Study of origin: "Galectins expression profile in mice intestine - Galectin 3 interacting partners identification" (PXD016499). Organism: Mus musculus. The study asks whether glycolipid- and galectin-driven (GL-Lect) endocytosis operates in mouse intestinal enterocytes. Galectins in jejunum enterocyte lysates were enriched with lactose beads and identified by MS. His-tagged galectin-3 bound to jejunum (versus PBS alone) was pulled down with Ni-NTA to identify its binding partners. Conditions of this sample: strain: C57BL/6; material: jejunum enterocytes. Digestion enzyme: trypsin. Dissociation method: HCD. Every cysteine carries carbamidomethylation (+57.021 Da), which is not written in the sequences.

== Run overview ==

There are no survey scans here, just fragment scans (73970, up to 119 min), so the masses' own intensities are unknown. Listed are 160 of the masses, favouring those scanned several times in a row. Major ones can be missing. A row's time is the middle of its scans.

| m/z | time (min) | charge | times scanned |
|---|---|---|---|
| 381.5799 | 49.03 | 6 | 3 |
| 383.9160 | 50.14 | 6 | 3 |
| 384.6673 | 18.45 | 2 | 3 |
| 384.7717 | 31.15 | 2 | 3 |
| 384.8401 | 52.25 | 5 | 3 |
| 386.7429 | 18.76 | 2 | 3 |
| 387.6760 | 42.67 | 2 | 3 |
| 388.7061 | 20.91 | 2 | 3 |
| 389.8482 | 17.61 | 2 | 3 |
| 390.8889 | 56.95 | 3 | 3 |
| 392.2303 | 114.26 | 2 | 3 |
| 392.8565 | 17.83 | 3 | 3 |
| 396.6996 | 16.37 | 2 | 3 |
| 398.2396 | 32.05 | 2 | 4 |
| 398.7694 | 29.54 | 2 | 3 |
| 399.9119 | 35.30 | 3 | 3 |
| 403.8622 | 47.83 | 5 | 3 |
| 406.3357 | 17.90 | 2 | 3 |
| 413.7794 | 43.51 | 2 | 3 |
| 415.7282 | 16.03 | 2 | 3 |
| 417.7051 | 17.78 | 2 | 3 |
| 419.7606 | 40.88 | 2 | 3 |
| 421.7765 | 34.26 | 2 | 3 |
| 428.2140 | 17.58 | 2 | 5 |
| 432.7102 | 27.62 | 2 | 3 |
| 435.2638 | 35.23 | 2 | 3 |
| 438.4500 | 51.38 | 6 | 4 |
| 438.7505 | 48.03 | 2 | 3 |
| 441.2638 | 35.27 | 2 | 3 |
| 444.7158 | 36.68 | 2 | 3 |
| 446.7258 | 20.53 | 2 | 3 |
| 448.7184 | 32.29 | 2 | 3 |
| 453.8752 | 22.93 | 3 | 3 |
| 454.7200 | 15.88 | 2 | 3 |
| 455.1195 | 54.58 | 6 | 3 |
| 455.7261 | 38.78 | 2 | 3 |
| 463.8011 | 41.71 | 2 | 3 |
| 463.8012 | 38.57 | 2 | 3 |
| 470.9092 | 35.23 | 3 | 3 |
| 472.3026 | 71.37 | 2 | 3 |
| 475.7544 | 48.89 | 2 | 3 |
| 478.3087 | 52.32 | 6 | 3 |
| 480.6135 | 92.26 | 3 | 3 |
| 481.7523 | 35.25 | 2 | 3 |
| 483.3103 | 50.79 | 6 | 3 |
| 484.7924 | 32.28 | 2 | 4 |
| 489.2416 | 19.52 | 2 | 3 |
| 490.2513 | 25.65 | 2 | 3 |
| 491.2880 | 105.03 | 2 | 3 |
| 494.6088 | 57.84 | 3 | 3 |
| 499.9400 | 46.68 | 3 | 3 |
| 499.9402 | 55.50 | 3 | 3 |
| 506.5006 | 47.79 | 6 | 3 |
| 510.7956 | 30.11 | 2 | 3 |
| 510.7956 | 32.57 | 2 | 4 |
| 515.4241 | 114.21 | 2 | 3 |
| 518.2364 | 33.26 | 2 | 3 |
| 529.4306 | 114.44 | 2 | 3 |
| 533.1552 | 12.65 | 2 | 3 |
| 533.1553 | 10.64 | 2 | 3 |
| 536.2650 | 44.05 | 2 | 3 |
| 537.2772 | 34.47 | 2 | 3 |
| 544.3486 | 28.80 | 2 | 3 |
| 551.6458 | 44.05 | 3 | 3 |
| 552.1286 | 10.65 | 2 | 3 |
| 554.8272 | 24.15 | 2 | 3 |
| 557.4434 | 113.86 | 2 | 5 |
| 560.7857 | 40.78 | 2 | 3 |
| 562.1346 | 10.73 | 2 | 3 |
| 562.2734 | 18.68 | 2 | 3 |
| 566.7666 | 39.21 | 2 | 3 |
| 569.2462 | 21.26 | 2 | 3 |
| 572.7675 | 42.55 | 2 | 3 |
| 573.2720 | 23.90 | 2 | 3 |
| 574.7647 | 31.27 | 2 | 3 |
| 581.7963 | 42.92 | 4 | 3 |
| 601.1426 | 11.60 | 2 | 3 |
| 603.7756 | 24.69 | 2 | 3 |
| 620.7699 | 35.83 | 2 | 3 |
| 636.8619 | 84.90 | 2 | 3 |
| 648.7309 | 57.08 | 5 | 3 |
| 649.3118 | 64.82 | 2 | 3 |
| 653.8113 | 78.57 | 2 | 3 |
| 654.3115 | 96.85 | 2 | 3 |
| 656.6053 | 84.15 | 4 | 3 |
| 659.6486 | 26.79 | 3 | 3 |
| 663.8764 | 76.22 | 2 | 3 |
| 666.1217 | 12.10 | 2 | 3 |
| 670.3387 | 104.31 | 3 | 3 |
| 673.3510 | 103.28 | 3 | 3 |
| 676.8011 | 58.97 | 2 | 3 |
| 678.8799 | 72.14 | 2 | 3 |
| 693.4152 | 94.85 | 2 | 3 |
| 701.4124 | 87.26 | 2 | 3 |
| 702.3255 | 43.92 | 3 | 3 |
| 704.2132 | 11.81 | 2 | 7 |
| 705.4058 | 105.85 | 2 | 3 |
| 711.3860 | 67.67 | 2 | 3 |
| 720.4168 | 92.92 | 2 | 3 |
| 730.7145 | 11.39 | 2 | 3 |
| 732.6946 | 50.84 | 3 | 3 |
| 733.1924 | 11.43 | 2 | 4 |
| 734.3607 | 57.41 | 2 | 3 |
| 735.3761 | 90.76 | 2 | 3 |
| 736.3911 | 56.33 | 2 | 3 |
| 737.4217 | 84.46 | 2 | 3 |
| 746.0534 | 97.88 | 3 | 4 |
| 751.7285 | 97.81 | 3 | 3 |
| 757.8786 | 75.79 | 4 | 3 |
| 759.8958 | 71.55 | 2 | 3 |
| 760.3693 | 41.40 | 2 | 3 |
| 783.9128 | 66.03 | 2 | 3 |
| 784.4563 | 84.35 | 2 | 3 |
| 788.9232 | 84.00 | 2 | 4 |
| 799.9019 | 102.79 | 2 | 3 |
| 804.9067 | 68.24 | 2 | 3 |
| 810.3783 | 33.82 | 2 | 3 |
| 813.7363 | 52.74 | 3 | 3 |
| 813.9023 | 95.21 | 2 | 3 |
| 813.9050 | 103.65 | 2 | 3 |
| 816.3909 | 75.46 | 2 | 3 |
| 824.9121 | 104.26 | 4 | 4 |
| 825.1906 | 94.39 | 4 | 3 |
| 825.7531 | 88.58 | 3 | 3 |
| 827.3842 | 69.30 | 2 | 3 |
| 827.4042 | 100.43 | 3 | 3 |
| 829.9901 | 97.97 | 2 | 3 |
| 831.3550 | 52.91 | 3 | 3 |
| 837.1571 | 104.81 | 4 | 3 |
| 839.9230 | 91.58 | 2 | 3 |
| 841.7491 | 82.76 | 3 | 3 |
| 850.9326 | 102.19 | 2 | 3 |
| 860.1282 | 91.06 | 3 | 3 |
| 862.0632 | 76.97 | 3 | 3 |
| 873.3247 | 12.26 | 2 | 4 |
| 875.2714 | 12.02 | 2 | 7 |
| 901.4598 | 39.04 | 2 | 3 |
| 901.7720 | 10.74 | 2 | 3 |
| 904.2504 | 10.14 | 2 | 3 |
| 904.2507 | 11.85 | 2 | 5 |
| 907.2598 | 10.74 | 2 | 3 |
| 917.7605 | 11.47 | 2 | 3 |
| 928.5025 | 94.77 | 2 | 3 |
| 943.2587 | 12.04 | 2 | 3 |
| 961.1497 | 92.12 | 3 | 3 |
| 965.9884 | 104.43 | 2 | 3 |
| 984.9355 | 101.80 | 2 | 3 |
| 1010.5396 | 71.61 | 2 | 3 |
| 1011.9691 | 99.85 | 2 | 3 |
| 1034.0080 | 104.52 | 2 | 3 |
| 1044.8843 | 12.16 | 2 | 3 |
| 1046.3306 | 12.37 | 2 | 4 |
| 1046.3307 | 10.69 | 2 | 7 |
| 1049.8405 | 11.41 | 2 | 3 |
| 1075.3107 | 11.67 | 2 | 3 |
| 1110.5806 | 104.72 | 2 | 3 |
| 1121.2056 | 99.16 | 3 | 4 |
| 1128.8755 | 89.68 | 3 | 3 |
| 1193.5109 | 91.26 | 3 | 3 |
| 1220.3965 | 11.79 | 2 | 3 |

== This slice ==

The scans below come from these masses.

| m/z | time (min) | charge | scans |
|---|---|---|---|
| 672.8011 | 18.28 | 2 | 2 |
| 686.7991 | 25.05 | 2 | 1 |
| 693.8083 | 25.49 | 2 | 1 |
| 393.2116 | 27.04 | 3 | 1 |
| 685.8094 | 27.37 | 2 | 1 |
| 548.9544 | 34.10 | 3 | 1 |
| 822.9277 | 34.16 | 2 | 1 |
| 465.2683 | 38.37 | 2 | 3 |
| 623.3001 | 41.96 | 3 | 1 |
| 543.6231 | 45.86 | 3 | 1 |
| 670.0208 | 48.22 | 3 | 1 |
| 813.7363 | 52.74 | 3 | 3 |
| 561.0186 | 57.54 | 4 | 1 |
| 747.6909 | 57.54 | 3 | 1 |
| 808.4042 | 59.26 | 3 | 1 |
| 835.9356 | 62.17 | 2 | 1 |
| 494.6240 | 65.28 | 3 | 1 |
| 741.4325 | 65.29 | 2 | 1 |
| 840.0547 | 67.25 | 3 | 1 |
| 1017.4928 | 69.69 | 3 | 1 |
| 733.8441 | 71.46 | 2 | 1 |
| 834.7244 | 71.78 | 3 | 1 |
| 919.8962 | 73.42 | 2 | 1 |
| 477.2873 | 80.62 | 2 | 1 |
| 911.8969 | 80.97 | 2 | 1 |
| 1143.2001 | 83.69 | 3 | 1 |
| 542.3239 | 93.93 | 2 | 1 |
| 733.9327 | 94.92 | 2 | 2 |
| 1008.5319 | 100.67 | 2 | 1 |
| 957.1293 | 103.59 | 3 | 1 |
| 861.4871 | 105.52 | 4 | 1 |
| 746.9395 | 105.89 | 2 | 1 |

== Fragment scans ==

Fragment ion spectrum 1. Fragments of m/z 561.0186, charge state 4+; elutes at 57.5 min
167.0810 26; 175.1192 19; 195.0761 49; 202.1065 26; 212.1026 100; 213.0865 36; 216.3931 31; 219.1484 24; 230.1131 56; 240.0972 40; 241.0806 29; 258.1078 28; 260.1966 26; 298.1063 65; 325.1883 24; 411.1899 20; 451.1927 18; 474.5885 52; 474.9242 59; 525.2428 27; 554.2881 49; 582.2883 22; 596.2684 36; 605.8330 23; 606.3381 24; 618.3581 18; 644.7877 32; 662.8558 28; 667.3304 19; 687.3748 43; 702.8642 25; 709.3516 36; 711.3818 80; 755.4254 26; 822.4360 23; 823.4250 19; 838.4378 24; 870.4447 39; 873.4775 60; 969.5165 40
Rank 1: DQIDCQHYPVFHQLEGVR
How sure: uncertain
Ion assignments:
- y1 +R, 175.1192
- y7, 838.4378
- y17+++, 709.3516

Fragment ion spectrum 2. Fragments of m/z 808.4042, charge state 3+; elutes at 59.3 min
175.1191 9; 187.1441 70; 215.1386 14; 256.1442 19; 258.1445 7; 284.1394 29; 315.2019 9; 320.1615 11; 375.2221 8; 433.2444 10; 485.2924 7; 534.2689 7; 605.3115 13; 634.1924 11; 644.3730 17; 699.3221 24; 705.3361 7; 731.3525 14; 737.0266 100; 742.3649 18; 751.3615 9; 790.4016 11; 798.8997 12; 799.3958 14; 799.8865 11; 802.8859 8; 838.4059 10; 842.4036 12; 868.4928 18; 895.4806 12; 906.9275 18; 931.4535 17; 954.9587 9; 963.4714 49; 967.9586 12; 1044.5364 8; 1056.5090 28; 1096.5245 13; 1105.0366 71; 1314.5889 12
Rank 1: TIPWLENRVPENTMHAMQQK
How sure: probable
Ion assignments:
- y4, 534.2689
- y5 +A, 605.3115
- y6 +H, 742.3649
- y11, 1314.5889
- y14++ +NRV, 842.4036
- y15++ +E, 906.9275
- y16++ +L, 963.4714
- y17++ +W, 1056.5090
- y18++ +P, 1105.0366
- y18+++, 737.0266
- b2 +TI, 215.1386
- y2-NH3, 258.1445
- y16-NH3++, 954.9587
- y18-NH3++, 1096.5245
- a2, 187.1441
- internal-PW-CO, 256.1442
- internal-PW, 284.1394

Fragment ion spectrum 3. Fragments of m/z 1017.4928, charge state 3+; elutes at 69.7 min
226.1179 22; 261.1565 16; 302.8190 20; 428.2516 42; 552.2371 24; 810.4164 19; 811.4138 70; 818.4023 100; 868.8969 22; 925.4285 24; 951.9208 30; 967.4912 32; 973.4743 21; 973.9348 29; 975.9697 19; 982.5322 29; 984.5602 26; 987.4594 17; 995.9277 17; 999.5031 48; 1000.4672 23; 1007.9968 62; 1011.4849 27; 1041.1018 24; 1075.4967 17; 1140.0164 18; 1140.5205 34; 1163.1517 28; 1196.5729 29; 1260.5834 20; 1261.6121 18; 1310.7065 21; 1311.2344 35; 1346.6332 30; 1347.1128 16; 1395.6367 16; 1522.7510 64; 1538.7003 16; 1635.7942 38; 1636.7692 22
Rank 1: TENSDRERDVYEELLTQAEIQGNVNK
How sure: probable
Ion assignments:
- y2 +NK, 261.1565
- b9++, 552.2371
- b14++, 868.8969
- b15++ +L, 925.4285
- b16++ +T, 975.9697
- b18++ +QA, 1075.4967
- b19++ +E, 1140.0164
- b20++ +I, 1196.5729
- b21++ +Q, 1260.5834
- b24++ +GNV, 1395.6367
- precursor-H2O+++, 1011.4849
- b19++ 13C, 1140.5205

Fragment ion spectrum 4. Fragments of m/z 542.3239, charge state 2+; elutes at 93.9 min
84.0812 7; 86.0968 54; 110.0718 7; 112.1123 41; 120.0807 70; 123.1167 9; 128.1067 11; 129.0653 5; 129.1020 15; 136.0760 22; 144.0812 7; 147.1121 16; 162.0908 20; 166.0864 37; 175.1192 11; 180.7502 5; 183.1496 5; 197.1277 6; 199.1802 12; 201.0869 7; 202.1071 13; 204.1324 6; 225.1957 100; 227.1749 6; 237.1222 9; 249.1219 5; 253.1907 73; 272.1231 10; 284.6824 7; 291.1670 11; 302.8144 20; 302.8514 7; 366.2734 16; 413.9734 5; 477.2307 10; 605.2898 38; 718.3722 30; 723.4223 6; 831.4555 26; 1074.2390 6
Rank 1: LLLLGPGESGK
How sure: favoured
Ion assignments:
- y1 +K, 147.1121
- y2 +G, 204.1324
- y3 +S, 291.1670
- y5 +GE, 477.2307
- b2 +LL, 227.1749
- y1-H2O, 129.1020
- a2, 199.1802
- imm. K-NH3, 84.0812
- imm. L/I, 86.0968

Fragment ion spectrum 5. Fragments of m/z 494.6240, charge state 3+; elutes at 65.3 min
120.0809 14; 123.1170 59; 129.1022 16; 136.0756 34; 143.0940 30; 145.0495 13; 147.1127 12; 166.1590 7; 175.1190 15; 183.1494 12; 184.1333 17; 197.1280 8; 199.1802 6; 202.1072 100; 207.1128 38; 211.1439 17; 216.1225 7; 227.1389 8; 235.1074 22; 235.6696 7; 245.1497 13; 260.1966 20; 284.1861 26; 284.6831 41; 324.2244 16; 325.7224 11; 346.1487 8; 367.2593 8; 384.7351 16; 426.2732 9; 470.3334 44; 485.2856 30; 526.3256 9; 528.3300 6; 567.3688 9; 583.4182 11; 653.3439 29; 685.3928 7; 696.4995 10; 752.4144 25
Rank 1: ELKDNGELLPILK
How sure: probable
Ion assignments:
- y1 +K, 147.1127
- y2 +L, 260.1966
- y4 +PI, 470.3334
- y4++, 235.6696
- y5 +L, 583.4182
- y6 +L, 696.4995
- y1-H2O, 129.1022

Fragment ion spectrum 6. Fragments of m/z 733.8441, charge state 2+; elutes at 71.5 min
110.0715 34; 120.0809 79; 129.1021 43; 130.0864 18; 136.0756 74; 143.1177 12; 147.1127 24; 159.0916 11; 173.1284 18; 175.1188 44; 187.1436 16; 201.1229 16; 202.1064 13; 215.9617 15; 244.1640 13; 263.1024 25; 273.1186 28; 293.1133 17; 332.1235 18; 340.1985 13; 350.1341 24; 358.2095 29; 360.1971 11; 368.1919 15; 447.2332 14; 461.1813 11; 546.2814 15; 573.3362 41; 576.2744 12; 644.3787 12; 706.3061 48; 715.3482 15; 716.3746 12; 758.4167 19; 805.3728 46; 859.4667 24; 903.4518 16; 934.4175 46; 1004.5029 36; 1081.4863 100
Rank 1: GTGGIFEVCWNAR
How sure: secure
Ion assignments:
- y1 +R, 175.1188
- y3 +NA, 360.1971
- y4 +W, 546.2814
- y5 +C, 706.3061
- y6 +V, 805.3728
- y7 +E, 934.4175
- y8 +F, 1081.4863
- b4, 273.1186
- b5-H2O, 368.1919
- imm. F, 120.0809
- imm. W, 159.0916

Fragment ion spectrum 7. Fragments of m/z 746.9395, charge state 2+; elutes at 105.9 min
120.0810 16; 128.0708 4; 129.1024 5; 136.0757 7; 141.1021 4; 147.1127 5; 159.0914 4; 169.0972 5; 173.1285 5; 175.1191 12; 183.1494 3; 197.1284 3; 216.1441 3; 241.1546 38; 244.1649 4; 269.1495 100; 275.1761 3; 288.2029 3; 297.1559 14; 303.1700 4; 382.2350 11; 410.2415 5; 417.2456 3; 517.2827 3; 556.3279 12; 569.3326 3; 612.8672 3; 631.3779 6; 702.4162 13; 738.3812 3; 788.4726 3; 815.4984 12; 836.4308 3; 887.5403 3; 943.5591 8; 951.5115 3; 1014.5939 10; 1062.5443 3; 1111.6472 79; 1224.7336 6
Rank 1: (+26)-LEIPAQLATLLER
How sure: favoured
Ion assignments:
- y1 +R, 175.1191
- y3 +LE, 417.2456
- y5 +TL, 631.3779
- y6 +A, 702.4162
- y7 +L, 815.4984
- y8 +Q, 943.5591
- y9 +A, 1014.5939
- y10 +P, 1111.6472
- y10++, 556.3279
- y11 +I, 1224.7336
- y11++, 612.8672
- b2 +(+26)-LE, 269.1495
- b3 +I, 382.2350
- a2, 241.1546
- internal-PA-CO, 141.1021
- internal-PA, 169.0972
- internal-PAQ, 297.1559
- internal-IPAQ, 410.2415

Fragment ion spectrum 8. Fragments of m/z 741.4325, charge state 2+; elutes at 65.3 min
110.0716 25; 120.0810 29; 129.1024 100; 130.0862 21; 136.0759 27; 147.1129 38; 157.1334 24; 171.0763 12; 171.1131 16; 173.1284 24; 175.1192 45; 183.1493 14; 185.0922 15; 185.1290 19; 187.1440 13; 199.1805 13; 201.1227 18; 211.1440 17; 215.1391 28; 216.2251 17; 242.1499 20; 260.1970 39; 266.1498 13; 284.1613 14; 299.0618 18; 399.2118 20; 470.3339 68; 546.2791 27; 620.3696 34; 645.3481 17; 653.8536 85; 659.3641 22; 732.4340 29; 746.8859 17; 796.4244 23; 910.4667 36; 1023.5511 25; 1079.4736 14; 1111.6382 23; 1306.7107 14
The same neutral mass as scan 5, in a different charge state and at about the same time. The peaks in common include that scan's y1, y2 and y4.
Rank 1: ELKDNGELLPILK
How sure: probable
Ion assignments:
- y1 +K, 147.1129
- y2 +L, 260.1970
- y4 +PI, 470.3339
- y10, 1111.6382
- y11++ +K, 620.3696
- y1-H2O, 129.1024
- y1-NH3, 130.0862
- a2, 215.1391
- precursor-H2O++, 732.4340
Likely also present: IAQNDHDLGDTSTVADPSVINHLFSHR, 4+, precursor 740.61. Ions: y1 175.1192, b2 185.1290, y3 399.2118, y4 546.2791, y5 659.3641, y6 796.4244, y7 910.4667, y8 1023.5511, b10 1079.4736, y11 1306.7107

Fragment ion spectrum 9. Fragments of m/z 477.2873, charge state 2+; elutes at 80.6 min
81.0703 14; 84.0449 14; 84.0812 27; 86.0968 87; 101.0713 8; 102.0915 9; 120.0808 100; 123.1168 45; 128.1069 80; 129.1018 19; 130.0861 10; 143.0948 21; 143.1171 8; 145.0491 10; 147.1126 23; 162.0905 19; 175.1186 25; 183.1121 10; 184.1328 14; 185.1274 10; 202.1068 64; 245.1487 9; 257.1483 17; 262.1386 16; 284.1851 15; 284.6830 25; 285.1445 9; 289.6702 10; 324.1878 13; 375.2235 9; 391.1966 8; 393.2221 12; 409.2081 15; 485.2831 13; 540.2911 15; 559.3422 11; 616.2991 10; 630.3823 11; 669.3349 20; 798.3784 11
Rank 1: (pyro)-QVLAAIVEK
How sure: secure
Ion assignments:
- y1 +K, 147.1126
- y3 +VE, 375.2235
- y5 +AI, 559.3422
- y6 +A, 630.3823
- b3 +(pyro)-QVL, 324.1878
- y1-H2O, 129.1018
- y1-NH3, 130.0861
- a1, 84.0449
- a2, 183.1121
- imm. K-NH3, 84.0812
- imm. L/I, 86.0968
- imm. Q, 101.0713

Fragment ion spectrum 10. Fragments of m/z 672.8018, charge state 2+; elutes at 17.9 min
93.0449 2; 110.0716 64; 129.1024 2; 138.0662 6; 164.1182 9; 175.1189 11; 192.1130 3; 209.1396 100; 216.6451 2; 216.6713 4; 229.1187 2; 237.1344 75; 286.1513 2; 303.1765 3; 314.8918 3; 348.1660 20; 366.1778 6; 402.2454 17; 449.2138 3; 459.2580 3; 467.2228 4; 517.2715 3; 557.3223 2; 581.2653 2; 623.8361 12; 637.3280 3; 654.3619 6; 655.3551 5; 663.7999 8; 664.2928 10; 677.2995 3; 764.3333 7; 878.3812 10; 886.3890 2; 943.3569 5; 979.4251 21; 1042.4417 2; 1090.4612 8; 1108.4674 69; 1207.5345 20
Rank 1: HVETNSCDVQR
How sure: secure
Ion assignments:
- y1 +R, 175.1189
- y2 +Q, 303.1765
- y3 +V, 402.2454
- y4 +D, 517.2715
- y5 +C, 677.2995
- y6 +S, 764.3333
- y7 +N, 878.3812
- y8 +T, 979.4251
- y9 +E, 1108.4674
- y10 +V, 1207.5345
- b2 +HV, 237.1344
- b3 +E, 366.1778
- b4 +T, 467.2228
- b5 +N, 581.2653
- b8 +SCD, 943.3569
- y2-NH3, 286.1513
- y9-H2O, 1090.4612
- b3-H2O, 348.1660
- b4-H2O, 449.2138
- a2, 209.1396
- precursor-H2O++, 663.7999
- precursor-NH3++, 664.2928
- internal-VE, 229.1187
- imm. H, 110.0716

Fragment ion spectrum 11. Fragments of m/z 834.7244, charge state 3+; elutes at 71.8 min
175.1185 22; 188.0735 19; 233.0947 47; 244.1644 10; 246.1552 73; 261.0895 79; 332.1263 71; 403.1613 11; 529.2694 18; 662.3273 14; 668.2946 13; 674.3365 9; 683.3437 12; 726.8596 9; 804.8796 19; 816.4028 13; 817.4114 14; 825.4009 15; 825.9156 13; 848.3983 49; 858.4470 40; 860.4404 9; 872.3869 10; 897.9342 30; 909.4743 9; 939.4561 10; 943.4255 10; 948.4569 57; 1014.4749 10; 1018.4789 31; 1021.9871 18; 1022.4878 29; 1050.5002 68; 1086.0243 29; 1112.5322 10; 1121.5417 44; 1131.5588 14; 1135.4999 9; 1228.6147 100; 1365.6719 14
Rank 1: MEAAGFTVSGADHPICPVMLGDAR
How sure: secure
Ion assignments:
- y1 +R, 175.1185
- y2 +A, 246.1552
- y6, 662.3273
- y8 +PV, 858.4470
- y9 +C, 1018.4789
- y10 +I, 1131.5588
- y11 +P, 1228.6147
- y12 +H, 1365.6719
- y12++, 683.3437
- y15++ +GAD, 804.8796
- y16++ +S, 848.3983
- y17++ +V, 897.9342
- y18++ +T, 948.4569
- y19++ +F, 1021.9871
- y20++ +G, 1050.5002
- y21++ +A, 1086.0243
- y22++ +A, 1121.5417
- b2 +ME, 261.0895
- b3 +A, 332.1263
- b4 +A, 403.1613
- y12-H2O++, 674.3365
- y18-H2O++, 939.4561
- y22-H2O++, 1112.5322
- a2, 233.0947
- y19++ 13C, 1022.4878

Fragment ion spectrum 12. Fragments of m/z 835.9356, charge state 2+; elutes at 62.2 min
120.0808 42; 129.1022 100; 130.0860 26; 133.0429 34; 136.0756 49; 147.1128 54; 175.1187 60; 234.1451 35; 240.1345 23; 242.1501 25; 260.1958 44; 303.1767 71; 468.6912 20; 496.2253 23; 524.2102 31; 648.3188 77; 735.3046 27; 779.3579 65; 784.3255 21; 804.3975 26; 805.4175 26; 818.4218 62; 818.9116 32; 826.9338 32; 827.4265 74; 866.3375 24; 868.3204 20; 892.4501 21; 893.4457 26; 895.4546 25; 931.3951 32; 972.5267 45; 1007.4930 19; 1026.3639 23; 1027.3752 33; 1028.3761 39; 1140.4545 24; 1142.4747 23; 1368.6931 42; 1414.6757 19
Rank 1: no reliable match

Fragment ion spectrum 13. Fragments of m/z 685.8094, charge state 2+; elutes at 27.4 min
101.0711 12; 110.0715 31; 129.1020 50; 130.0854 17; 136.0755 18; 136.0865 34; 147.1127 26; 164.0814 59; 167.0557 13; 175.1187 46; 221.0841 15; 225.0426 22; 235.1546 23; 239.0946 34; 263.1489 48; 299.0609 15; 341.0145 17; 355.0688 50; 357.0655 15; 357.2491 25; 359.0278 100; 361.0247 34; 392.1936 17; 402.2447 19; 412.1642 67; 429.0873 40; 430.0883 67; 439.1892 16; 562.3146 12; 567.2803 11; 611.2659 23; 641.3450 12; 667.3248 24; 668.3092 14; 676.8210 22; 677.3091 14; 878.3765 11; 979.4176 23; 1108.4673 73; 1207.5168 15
Relative to scan 10, this peptide measures about 26.02 Da heavier. The peaks in common include that scan's y1, y3, y5, y7, y8 and y9. Moved by the same mass: scan 10's b2 to 263.1489, b3 to 392.1936.
Rank 1: (+26)-HVETNSCDVQR
How sure: probable
Ion assignments:
- y1 +R, 175.1187
- y3 +VQ, 402.2447
- y5 +CD, 677.3091
- y7 +NS, 878.3765
- y8 +T, 979.4176
- y9 +E, 1108.4673
- b1 +(+26)-H, 164.0814
- b2 +V, 263.1489
- b3 +E, 392.1936
- a1, 136.0865
- a2, 235.1546
- imm. Q, 101.0711
- imm. H, 110.0715

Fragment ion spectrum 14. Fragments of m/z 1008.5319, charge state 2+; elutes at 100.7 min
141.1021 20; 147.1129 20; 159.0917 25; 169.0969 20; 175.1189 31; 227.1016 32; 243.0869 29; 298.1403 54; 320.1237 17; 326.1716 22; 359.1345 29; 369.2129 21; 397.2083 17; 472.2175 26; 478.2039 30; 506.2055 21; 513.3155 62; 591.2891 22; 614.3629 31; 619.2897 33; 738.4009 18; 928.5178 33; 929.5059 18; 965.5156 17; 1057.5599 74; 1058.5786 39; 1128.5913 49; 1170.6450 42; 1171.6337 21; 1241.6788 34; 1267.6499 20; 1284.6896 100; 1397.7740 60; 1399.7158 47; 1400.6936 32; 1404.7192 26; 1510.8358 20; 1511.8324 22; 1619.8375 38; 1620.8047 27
Rank 1: FDGWLINIENSLTPAAVR
How sure: secure
Ion assignments:
- y1 +R, 175.1189
- y5, 513.3155
- y6 +T, 614.3629
- y9 +NSL, 928.5178
- y10 +E, 1057.5599
- y11 +I, 1170.6450
- y12 +N, 1284.6896
- y13 +I, 1397.7740
- y14 +L, 1510.8358
- b3 +FDG, 320.1237
- b4 +W, 506.2055
- b5 +L, 619.2897
- y12-NH3, 1267.6499
- a5, 591.2891
- internal-PA-CO, 141.1021
- internal-PA, 169.0969
- internal-DGW, 359.1345
- internal-DGWL, 472.2175
- imm. W, 159.0917
- y14 13C, 1511.8324

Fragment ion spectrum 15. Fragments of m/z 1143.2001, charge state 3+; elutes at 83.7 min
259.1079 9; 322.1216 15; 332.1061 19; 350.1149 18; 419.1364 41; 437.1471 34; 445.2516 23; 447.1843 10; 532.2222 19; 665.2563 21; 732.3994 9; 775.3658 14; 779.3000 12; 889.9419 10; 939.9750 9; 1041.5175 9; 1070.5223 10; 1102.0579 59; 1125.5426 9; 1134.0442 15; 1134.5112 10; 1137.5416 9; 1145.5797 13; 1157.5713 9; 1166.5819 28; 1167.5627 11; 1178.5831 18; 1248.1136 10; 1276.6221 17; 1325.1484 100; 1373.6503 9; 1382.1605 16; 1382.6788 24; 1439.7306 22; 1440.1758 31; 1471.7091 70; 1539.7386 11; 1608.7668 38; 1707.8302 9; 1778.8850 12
Rank 1: (ac)-CFSIDNPGYEPEVVAVHPGGDTVAVGGTDGNVR
How sure: uncertain
Ion assignments:
- y4, 445.2516
- y8, 775.3658
- y12, 1145.5797
- y16, 1471.7091
- y17 +H, 1608.7668
- y18 +V, 1707.8302
- y19 +A, 1778.8850
- y19++, 889.9419
- y23++, 1102.0579
- y24++ +E, 1166.5819
- y25++ +Y, 1248.1136
- y26++ +G, 1276.6221
- y27++ +P, 1325.1484
- y28++ +N, 1382.1605
- y31++ +SID, 1539.7386
- b2 +(ac)-CF, 350.1149
- b3 +S, 437.1471
- b5 +ID, 665.2563
- b6 +N, 779.3000
- y24-H2O++, 1157.5713
- y28-NH3++, 1373.6503
- b2-H2O, 332.1061
- b3-H2O, 419.1364
- b4-H2O, 532.2222
- a2, 322.1216
- internal-PGYE, 447.1843

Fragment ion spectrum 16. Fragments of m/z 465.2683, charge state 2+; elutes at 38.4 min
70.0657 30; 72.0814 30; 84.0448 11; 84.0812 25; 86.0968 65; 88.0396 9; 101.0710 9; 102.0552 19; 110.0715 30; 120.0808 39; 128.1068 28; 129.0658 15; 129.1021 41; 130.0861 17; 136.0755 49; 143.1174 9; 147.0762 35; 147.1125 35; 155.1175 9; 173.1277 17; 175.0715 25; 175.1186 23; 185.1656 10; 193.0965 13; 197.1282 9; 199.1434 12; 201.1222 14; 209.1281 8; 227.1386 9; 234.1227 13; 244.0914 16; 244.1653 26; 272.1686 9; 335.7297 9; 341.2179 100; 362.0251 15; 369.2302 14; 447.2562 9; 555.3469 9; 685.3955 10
Rank 1: SSSLTLPPK
How sure: secure
Ion assignments:
- y1 +K, 147.1125
- y2 +P, 244.1653
- y3 +P, 341.2179
- y5 +TL, 555.3469
- b2 +SS, 175.0715
- y1-H2O, 129.1021
- y1-NH3, 130.0861
- y2-NH3, 227.1386
- y7-H2O++, 369.2302
- b3-H2O, 244.0914
- a2, 147.0762
- internal-SL-CO, 173.1277
- internal-SL, 201.1222
- imm. P, 70.0657
- imm. K-NH3, 84.0812
- imm. L/I, 86.0968

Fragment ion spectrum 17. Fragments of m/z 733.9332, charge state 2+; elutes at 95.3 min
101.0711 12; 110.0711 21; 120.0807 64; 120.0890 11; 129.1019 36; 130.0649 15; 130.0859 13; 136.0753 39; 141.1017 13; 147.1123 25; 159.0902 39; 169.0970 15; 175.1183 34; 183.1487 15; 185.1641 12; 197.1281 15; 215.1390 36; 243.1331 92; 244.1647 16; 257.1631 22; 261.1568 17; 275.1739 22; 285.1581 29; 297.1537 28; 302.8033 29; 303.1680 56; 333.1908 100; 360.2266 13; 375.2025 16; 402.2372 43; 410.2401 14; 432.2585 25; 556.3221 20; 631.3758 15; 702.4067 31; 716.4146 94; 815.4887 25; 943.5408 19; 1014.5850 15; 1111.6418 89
Rank 1: LEIPAQLATLLER
How sure: secure
Ion assignments:
- y1 +R, 175.1183
- y5, 631.3758
- y6 +A, 702.4067
- y7 +L, 815.4887
- y8 +Q, 943.5408
- y9 +A, 1014.5850
- y10 +P, 1111.6418
- y10++, 556.3221
- b2 +LE, 243.1331
- a2, 215.1390
- internal-PAQ, 297.1537
- imm. Q, 101.0711

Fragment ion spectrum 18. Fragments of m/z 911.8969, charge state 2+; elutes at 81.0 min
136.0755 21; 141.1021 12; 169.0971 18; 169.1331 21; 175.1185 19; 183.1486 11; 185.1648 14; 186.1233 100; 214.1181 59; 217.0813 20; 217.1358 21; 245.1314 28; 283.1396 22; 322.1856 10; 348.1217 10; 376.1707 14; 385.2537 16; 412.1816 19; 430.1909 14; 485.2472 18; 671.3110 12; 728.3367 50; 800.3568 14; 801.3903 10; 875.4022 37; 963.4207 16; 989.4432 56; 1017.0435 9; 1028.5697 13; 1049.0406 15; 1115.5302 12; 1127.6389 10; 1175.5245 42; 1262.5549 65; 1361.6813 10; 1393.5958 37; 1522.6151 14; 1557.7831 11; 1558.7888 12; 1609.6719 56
Rank 1: NVSEMSWNFGGEYFR
How sure: secure
Ion assignments:
- y1 +R, 175.1185
- y2 +F, 322.1856
- y3 +Y, 485.2472
- y5 +GE, 671.3110
- y6 +G, 728.3367
- y7 +F, 875.4022
- y8 +N, 989.4432
- y9 +W, 1175.5245
- y10 +S, 1262.5549
- y11 +M, 1393.5958
- y13 +SE, 1609.6719
- b2 +NV, 214.1181
- b4 +SE, 430.1909
- b3-H2O, 283.1396
- b4-H2O, 412.1816
- a2, 186.1233
- internal-SE, 217.0813
- internal-SEM, 348.1217
- imm. Y, 136.0755

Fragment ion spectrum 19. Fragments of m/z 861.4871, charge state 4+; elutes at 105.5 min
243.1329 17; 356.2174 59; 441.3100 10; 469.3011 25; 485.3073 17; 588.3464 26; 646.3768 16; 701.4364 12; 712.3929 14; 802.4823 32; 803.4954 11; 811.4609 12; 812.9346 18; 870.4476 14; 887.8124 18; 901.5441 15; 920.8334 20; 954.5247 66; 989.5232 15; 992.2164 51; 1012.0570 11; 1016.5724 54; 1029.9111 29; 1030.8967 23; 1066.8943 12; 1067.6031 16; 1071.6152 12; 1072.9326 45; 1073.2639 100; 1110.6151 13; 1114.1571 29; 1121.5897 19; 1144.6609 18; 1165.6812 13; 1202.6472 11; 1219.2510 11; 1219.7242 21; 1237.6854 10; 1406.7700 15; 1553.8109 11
Rank 1: ILELLTVTRPNAVALVDAFDFKDVTLGSVLGR
How sure: secure
Ion assignments:
- y6, 588.3464
- y7 +L, 701.4364
- y8 +T, 802.4823
- y9 +V, 901.5441
- y10 +D, 1016.5724
- y11 +K, 1144.6609
- y12++ +F, 646.3768
- y13 +D, 1406.7700
- y14 +F, 1553.8109
- y15++ +A, 812.9346
- y16++ +D, 870.4476
- y19++ +ALV, 1012.0570
- y23++, 1202.6472
- y25+++ +TR, 887.8124
- y26+++ +V, 920.8334
- y27+++ +T, 954.5247
- y28+++ +L, 992.2164
- y29+++ +L, 1029.9111
- y30+++ +E, 1072.9326
- y31+++ +L, 1110.6151
- b3 +ILE, 356.2174
- b4 +L, 469.3011
- b20-H2O++, 1067.6031
- a4, 441.3100
- internal-LE, 243.1329
- y30+++ 13C, 1073.2639

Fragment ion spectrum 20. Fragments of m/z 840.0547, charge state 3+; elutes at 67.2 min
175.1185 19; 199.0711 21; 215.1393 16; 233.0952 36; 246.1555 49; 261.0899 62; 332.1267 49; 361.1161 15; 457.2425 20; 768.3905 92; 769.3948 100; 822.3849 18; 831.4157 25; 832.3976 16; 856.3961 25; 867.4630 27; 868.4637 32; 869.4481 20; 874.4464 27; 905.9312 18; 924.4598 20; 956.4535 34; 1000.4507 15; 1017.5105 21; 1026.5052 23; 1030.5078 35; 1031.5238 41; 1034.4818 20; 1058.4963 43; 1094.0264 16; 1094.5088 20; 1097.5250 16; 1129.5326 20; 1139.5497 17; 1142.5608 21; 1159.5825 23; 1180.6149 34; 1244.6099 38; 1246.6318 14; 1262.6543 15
Against scan 11, the neutral mass is about 15.99 Da heavier. The peaks in common include scan 11's b2, b3, y1 and y2. Moved by the same mass, divided by the ion's charge: that scan's y8 to 874.4464, y9 to 1034.4818, y11 to 1244.6099, y16++ to 856.3961, y17++ to 905.9312.
Rank 1: MEAAGFTVSGADHPICPVM(ox)LGDAR
How sure: probable
Ion assignments:
- y1 +R, 175.1185
- y2 +A, 246.1555
- y8, 874.4464
- y9 +C, 1034.4818
- y11 +PI, 1244.6099
- y16++, 856.3961
- y17++ +V, 905.9312
- y18++ +T, 956.4535
- y20++ +GF, 1058.4963
- y21++ +A, 1094.0264
- y22++ +A, 1129.5326
- b2 +ME, 261.0899
- b3 +A, 332.1267
- y11-CH4SO, 1180.6149
- y18-CH4SO++, 924.4598
- y20-CH4SO++, 1026.5052
- a2, 233.0952

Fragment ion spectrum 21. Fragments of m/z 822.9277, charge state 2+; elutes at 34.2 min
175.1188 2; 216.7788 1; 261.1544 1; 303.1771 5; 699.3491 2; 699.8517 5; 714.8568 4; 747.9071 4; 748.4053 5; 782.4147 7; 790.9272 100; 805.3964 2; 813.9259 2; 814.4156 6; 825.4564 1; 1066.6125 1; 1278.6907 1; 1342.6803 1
Rank 1: RELQQAVLQM(ox)EQR
How sure: probable
Ion assignments:
- y1 +R, 175.1188
- y2 +Q, 303.1771
- b7, 825.4564
- b11, 1342.6803
- precursor-CH4SO++, 790.9272
- precursor-H2O++, 813.9259
- precursor-NH3++, 814.4156

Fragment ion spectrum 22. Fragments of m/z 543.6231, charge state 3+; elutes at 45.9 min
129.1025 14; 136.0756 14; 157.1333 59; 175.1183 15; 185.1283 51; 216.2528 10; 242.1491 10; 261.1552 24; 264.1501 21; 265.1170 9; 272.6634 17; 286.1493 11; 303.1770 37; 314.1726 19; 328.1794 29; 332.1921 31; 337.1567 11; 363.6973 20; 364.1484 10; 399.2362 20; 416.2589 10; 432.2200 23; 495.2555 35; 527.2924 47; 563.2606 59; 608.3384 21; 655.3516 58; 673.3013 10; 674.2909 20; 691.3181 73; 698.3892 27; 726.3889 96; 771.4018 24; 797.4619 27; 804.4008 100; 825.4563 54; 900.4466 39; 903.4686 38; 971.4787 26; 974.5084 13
Compared with scan 21, the neutral mass is about 15.99 Da lighter. Recurring here: that scan's b7, y1 and y2.
Rank 1: RELQQAVLQMEQR
How sure: secure
Ion assignments:
- y1 +R, 175.1183
- y2 +Q, 303.1770
- y3 +E, 432.2200
- y4 +M, 563.2606
- y5 +Q, 691.3181
- y6 +L, 804.4008
- y7 +V, 903.4686
- y8 +A, 974.5084
- b2 +RE, 286.1493
- b3 +L, 399.2362
- b4 +Q, 527.2924
- b4++, 264.1501
- b5 +Q, 655.3516
- b5++, 328.1794
- b6 +A, 726.3889
- b6++, 363.6973
- b7 +V, 825.4563
- y5-H2O, 673.3013
- y5-NH3, 674.2909
- y5-H2O++, 337.1567
- a6, 698.3892
- a7, 797.4619
- internal-LQ, 242.1491
Likely also present: LAEYLYANK, 2+, precursor 542.79. Ions: b2 185.1283, y2 261.1552, b3 314.1726, y3 332.1921, y4 495.2555, y5 608.3384, y6 771.4018, y7 900.4466, y8 971.4787

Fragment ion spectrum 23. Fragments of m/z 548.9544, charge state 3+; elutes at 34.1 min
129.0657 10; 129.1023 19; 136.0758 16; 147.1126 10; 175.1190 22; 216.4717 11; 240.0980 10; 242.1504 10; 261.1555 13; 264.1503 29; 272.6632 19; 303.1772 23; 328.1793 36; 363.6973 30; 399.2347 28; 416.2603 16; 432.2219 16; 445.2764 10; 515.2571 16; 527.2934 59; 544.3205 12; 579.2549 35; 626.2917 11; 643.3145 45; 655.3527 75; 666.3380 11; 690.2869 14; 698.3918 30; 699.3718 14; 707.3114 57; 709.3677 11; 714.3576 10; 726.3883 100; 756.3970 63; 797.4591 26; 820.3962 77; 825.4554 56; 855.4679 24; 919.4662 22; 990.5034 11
Same neutral mass as scan 21, at another charge and at about the same time. Shared peaks include scan 21's b7, y1 and y2.
Rank 1: RELQQAVLQM(ox)EQR
How sure: secure
Ion assignments:
- y1 +R, 175.1190
- y2 +Q, 303.1772
- y3 +E, 432.2219
- y4 +M(ox), 579.2549
- y5 +Q, 707.3114
- y6 +L, 820.3962
- y7 +V, 919.4662
- y8 +A, 990.5034
- b3 +REL, 399.2347
- b4 +Q, 527.2934
- b4++, 264.1503
- b5 +Q, 655.3527
- b5++, 328.1793
- b6 +A, 726.3883
- b6++, 363.6973
- b7 +V, 825.4554
- y4-CH4SO, 515.2571
- y5-CH4SO, 643.3145
- y5-NH3, 690.2869
- y6-CH4SO, 756.3970
- y7-CH4SO, 855.4679
- b6-NH3, 709.3677
- a6, 698.3918
- a7, 797.4591
- internal-LQ, 242.1504

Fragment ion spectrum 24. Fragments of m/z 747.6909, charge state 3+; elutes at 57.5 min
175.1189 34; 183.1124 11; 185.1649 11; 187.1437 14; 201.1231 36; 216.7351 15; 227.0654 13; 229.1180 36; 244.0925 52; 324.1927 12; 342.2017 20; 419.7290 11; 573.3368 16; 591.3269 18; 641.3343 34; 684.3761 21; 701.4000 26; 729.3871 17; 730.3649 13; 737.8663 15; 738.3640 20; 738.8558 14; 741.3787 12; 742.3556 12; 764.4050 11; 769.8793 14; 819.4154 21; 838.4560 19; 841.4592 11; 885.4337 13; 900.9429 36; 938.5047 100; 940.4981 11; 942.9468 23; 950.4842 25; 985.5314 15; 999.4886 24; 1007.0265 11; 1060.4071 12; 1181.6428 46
Rank 1: DQIDCQHYPVFHQLEGVR
How sure: secure
Ion assignments:
- y1 +R, 175.1189
- y5, 573.3368
- y6 +Q, 701.4000
- y7 +H, 838.4560
- y7++, 419.7290
- y8 +F, 985.5314
- y10 +PV, 1181.6428
- y10++, 591.3269
- y12++ +HY, 741.3787
- y14++ +CQ, 885.4337
- y15++ +D, 942.9468
- y16++ +I, 999.4886
- b2 +DQ, 244.0925
- b8, 1060.4071
- y6-NH3, 684.3761
- y6-H2O++, 342.2017
- b2-NH3, 227.0654
- internal-ID-CO, 201.1231
- internal-ID, 229.1180

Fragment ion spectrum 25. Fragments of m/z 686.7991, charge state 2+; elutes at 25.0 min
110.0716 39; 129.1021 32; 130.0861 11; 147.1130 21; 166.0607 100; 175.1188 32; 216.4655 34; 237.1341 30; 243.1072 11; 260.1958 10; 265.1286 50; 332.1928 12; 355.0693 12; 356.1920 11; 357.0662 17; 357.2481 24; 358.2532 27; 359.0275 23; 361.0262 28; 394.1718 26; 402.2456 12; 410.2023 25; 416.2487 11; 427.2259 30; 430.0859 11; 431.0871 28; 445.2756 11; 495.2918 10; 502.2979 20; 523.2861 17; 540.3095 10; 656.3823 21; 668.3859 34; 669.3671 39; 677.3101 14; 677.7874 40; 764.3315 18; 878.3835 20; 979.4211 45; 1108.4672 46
Compared with scan 10, the neutral mass is about 27.99 Da heavier. The peaks in common include scan 10's y1, y3, y5, y6, y7, y8 and y9. Moved by the same mass: scan 10's b2 to 265.1286, b3 to 394.1718.
Rank 1: (fo)-HVETNSCDVQR
How sure: probable
Ion assignments:
- y1 +R, 175.1188
- y3 +VQ, 402.2456
- y5 +CD, 677.3101
- y6 +S, 764.3315
- y7 +N, 878.3835
- y8 +T, 979.4211
- y9 +E, 1108.4672
- b1 +(fo)-H, 166.0607
- b2 +V, 265.1286
- b3 +E, 394.1718
- a2, 237.1341
- precursor-H2O++, 677.7874
- imm. H, 110.0716

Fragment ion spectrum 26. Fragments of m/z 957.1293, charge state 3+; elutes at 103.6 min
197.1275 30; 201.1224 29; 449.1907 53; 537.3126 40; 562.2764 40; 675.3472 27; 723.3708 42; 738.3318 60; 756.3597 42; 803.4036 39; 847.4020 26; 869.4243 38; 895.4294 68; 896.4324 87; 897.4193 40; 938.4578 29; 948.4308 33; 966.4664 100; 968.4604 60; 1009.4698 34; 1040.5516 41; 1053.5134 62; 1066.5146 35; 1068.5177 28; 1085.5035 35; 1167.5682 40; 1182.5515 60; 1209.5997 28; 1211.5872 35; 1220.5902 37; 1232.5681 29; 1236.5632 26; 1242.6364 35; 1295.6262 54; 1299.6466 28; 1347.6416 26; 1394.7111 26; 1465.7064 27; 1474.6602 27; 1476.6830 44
Rank 1: VPSGGQELTSEFNEVLESYQLLCNR
How sure: secure
Ion assignments:
- y3 +CNR, 449.1907
- y4 +L, 562.2764
- y5 +L, 675.3472
- y6 +Q, 803.4036
- y7 +Y, 966.4664
- y8 +S, 1053.5134
- y9 +E, 1182.5515
- y10 +L, 1295.6262
- y11 +V, 1394.7111
- y20++, 1236.5632
- b2 +VP, 197.1275
- b9, 869.4243
- b11 +SE, 1085.5035
- b12 +F, 1232.5681
- y15-H2O++, 948.4308
- b10-H2O, 938.4578

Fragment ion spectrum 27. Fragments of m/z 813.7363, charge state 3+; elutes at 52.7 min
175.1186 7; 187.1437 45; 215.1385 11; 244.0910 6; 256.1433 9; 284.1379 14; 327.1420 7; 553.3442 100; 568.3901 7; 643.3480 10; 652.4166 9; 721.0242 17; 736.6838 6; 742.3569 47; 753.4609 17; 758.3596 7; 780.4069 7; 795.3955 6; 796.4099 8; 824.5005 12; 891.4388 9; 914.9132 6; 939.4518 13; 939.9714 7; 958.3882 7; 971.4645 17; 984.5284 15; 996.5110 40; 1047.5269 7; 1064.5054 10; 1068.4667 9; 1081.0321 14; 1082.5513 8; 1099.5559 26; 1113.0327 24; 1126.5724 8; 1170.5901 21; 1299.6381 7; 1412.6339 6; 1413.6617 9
Against scan 2, this peptide measures about 16.00 Da heavier. The peaks in common include scan 2's b2. Shifted by that mass, divided by the ion's charge: scan 2's y6 to 758.3596, y16++ to 971.4645, y17++ to 1064.5054, y18++ to 1113.0327, y18+++ to 742.3569.
Rank 1: TIPWLENRVPENTMHAM(ox)QQK
How sure: favoured
Alternative assignments: TIPWLENRVPENTM(ox)HAMQQK - outside chance
Too few site-determining ions to place the modification firmly.
Ion assignments, taking the likeliest candidate:
- y6, 758.3596
- y16++, 971.4645
- y17++ +W, 1064.5054
- y18++ +P, 1113.0327
- y18+++, 742.3569
- b2 +TI, 215.1385
- y12-NH3, 1412.6339
- y18-CH4SO++, 1081.0321
- a2, 187.1437
- internal-PWLENR, 796.4099
Likely also present: TLNEADCATVPPAIR, 2+, precursor 814.41. Ions: y1 175.1186, y5 553.3442, y6 652.4166, y7 753.4609, y8 824.5005, y9 984.5284, y10 1099.5559, y11 1170.5901, y12 1299.6381

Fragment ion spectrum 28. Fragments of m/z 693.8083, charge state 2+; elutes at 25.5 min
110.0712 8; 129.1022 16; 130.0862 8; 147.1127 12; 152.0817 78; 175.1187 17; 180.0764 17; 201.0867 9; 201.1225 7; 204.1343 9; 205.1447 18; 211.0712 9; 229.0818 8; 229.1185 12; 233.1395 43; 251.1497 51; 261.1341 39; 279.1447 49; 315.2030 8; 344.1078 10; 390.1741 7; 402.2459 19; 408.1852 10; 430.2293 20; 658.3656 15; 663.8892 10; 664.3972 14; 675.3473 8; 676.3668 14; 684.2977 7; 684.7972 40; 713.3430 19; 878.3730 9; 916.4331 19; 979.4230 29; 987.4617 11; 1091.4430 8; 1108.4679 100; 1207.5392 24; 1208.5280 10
Compared with scan 10, the neutral mass is about 42.01 Da heavier. Recurring here: that scan's y1, y3, y7, y8, y9 and y10. Shifted by that mass: that scan's b2 to 279.1447, b3 to 408.1852.
Rank 1: (ac)-HVETNSCDVQR
How sure: favoured
Ion assignments:
- y1 +R, 175.1187
- y3 +VQ, 402.2459
- y7, 878.3730
- y8 +T, 979.4230
- y9 +E, 1108.4679
- y10 +V, 1207.5392
- b1 +(ac)-H, 180.0764
- b2 +V, 279.1447
- b3 +E, 408.1852
- y9-NH3, 1091.4430
- b2-H2O, 261.1341
- b3-H2O, 390.1741
- a1, 152.0817
- a2, 251.1497
- precursor-H2O++, 684.7972
- internal-VE-CO, 201.1225
- internal-VE, 229.1185
- imm. H, 110.0712

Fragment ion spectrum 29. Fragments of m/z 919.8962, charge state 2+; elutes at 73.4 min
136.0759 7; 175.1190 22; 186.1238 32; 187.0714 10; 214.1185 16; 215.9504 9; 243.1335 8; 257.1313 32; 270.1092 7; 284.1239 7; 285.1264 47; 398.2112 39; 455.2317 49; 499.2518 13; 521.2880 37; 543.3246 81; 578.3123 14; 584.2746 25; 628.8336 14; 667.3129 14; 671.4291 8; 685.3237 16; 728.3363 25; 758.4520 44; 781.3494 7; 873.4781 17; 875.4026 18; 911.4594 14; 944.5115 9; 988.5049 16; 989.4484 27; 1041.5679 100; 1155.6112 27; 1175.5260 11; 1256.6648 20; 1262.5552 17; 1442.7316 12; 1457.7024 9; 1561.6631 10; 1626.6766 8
Compared with scan 18, this peptide measures about 16.00 Da heavier. Shared peaks include that scan's b2, y1, y6, y7, y8, y9 and y10.
Rank 1: NVSEM(ox)SWNFGGEYFR
How sure: secure
Ion assignments:
- y1 +R, 175.1190
- y6, 728.3363
- y7 +F, 875.4026
- y8 +N, 989.4484
- y9 +W, 1175.5260
- y10 +S, 1262.5552
- b2 +NV, 214.1185
- y13-CH4SO, 1561.6631
- b3-NH3, 284.1239
- a2, 186.1238
- imm. Y, 136.0759

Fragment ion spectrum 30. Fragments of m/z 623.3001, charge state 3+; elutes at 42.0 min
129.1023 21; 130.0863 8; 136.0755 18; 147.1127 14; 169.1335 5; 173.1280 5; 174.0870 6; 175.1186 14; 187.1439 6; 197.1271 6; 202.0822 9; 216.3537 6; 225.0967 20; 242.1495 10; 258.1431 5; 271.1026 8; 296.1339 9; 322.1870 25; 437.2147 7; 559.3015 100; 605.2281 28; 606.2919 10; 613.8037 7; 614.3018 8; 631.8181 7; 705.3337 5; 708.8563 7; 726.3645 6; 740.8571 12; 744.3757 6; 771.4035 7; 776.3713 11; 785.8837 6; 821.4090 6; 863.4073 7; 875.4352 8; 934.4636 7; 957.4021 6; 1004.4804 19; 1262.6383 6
Rank 1: NSSVAM(ox)GASLAHSEYSLK
How sure: probable
Ion assignments:
- y1 +K, 147.1127
- y6, 726.3645
- y8 +AH, 934.4636
- y12, 1262.6383
- y12++, 631.8181
- y13++ +M(ox), 705.3337
- y14++ +A, 740.8571
- b2 +NS, 202.0822
- y1-H2O, 129.1023
- y1-NH3, 130.0863
- y14-CH4SO++, 708.8563
- b3-H2O, 271.1026
- a2, 174.0870
- internal-SVA, 258.1431
- internal-AHS, 296.1339
- internal-LAH, 322.1870
- imm. Y, 136.0755

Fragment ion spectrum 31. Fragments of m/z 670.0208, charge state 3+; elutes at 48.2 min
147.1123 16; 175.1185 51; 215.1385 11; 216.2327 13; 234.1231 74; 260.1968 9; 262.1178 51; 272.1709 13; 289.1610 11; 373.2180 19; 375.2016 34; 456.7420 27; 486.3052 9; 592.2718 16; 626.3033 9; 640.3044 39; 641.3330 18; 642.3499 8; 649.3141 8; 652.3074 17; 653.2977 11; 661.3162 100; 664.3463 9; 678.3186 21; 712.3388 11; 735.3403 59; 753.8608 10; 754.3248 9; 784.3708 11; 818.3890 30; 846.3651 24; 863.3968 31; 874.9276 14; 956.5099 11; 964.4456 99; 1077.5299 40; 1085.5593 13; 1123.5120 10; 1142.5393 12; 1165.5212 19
Rank 1: RLEQNLSGEDHVQELLK
How sure: probable
Ion assignments:
- y1 +K, 147.1123
- y2 +L, 260.1968
- b5, 641.3330
- b10, 1142.5393
- b11++ +H, 640.3044
- b13++ +VQ, 753.8608
- b14++ +E, 818.3890
- b15++ +L, 874.9276
- precursor-NH3+++, 664.3463

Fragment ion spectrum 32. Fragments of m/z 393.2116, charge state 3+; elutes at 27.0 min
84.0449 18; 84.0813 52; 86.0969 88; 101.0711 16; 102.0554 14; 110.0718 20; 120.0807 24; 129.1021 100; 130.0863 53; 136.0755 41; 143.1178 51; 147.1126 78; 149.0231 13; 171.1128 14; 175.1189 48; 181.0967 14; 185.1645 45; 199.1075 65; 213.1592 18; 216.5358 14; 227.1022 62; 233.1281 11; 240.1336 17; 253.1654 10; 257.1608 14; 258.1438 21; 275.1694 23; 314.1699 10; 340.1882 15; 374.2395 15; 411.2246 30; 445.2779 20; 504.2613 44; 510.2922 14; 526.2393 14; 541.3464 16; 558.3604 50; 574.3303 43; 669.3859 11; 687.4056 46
Rank 1: AVLRPEYSDK
How sure: uncertain
Ion assignments:
- y1 +K, 147.1126
- y8++, 504.2613
- b2 +AV, 171.1128
- y1-H2O, 129.1021
- y1-NH3, 130.0863
- a2, 143.1178
- imm. E-H2O, 84.0449
- imm. K-NH3, 84.0813
- imm. L/I, 86.0969
- imm. E, 102.0554
- imm. Y, 136.0755
Likely also present: PELAVQK, 2+, precursor 392.73. Ions: b2 227.1022, y2 275.1694, b3 340.1882, y3 374.2395, b4 411.2246, y4 445.2779, b5 510.2922, y5 558.3604, y6 687.4056

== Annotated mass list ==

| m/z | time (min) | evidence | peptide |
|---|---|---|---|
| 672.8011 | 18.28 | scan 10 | HVETNSCDVQR |
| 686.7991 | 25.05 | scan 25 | (fo)-HVETNSCDVQR |
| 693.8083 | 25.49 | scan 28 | (ac)-HVETNSCDVQR (uncertain) |
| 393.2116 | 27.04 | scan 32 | AVLRPEYSDK (uncertain) |
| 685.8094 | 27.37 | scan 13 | (+26)-HVETNSCDVQR |
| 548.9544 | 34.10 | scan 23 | RELQQAVLQM(ox)EQR |
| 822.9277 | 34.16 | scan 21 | RELQQAVLQM(ox)EQR |
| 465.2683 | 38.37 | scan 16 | SSSLTLPPK |
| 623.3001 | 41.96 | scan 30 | NSSVAM(ox)GASLAHSEYSLK |
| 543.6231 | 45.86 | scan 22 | RELQQAVLQMEQR |
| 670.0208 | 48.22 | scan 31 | RLEQNLSGEDHVQELLK |
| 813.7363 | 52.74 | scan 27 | TIPWLENRVPENTMHAM(ox)QQK (site uncertain) |
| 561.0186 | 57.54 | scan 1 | DQIDCQHYPVFHQLEGVR (uncertain) |
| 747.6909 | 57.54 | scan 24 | DQIDCQHYPVFHQLEGVR |
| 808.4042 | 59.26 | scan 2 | TIPWLENRVPENTMHAMQQK |
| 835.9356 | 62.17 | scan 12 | not assigned |
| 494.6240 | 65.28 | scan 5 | ELKDNGELLPILK |
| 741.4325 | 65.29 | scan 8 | ELKDNGELLPILK |
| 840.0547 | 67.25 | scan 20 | MEAAGFTVSGADHPICPVM(ox)LGDAR |
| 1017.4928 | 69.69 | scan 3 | TENSDRERDVYEELLTQAEIQGNVNK |
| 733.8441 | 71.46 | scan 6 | GTGGIFEVCWNAR |
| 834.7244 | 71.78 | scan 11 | MEAAGFTVSGADHPICPVMLGDAR |
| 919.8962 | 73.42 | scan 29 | NVSEM(ox)SWNFGGEYFR |
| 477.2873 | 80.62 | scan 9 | (pyro)-QVLAAIVEK |
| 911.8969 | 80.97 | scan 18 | NVSEMSWNFGGEYFR |
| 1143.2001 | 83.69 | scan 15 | (ac)-CFSIDNPGYEPEVVAVHPGGDTVAVGGTDGNVR (only a guess) |
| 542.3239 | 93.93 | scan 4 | LLLLGPGESGK (uncertain) |
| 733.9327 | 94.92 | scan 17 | LEIPAQLATLLER |
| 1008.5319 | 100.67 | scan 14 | FDGWLINIENSLTPAAVR |
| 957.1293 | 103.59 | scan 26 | VPSGGQELTSEFNEVLESYQLLCNR |
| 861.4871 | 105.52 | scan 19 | ILELLTVTRPNAVALVDAFDFKDVTLGSVLGR |
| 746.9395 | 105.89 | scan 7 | (+26)-LEIPAQLATLLER (uncertain) |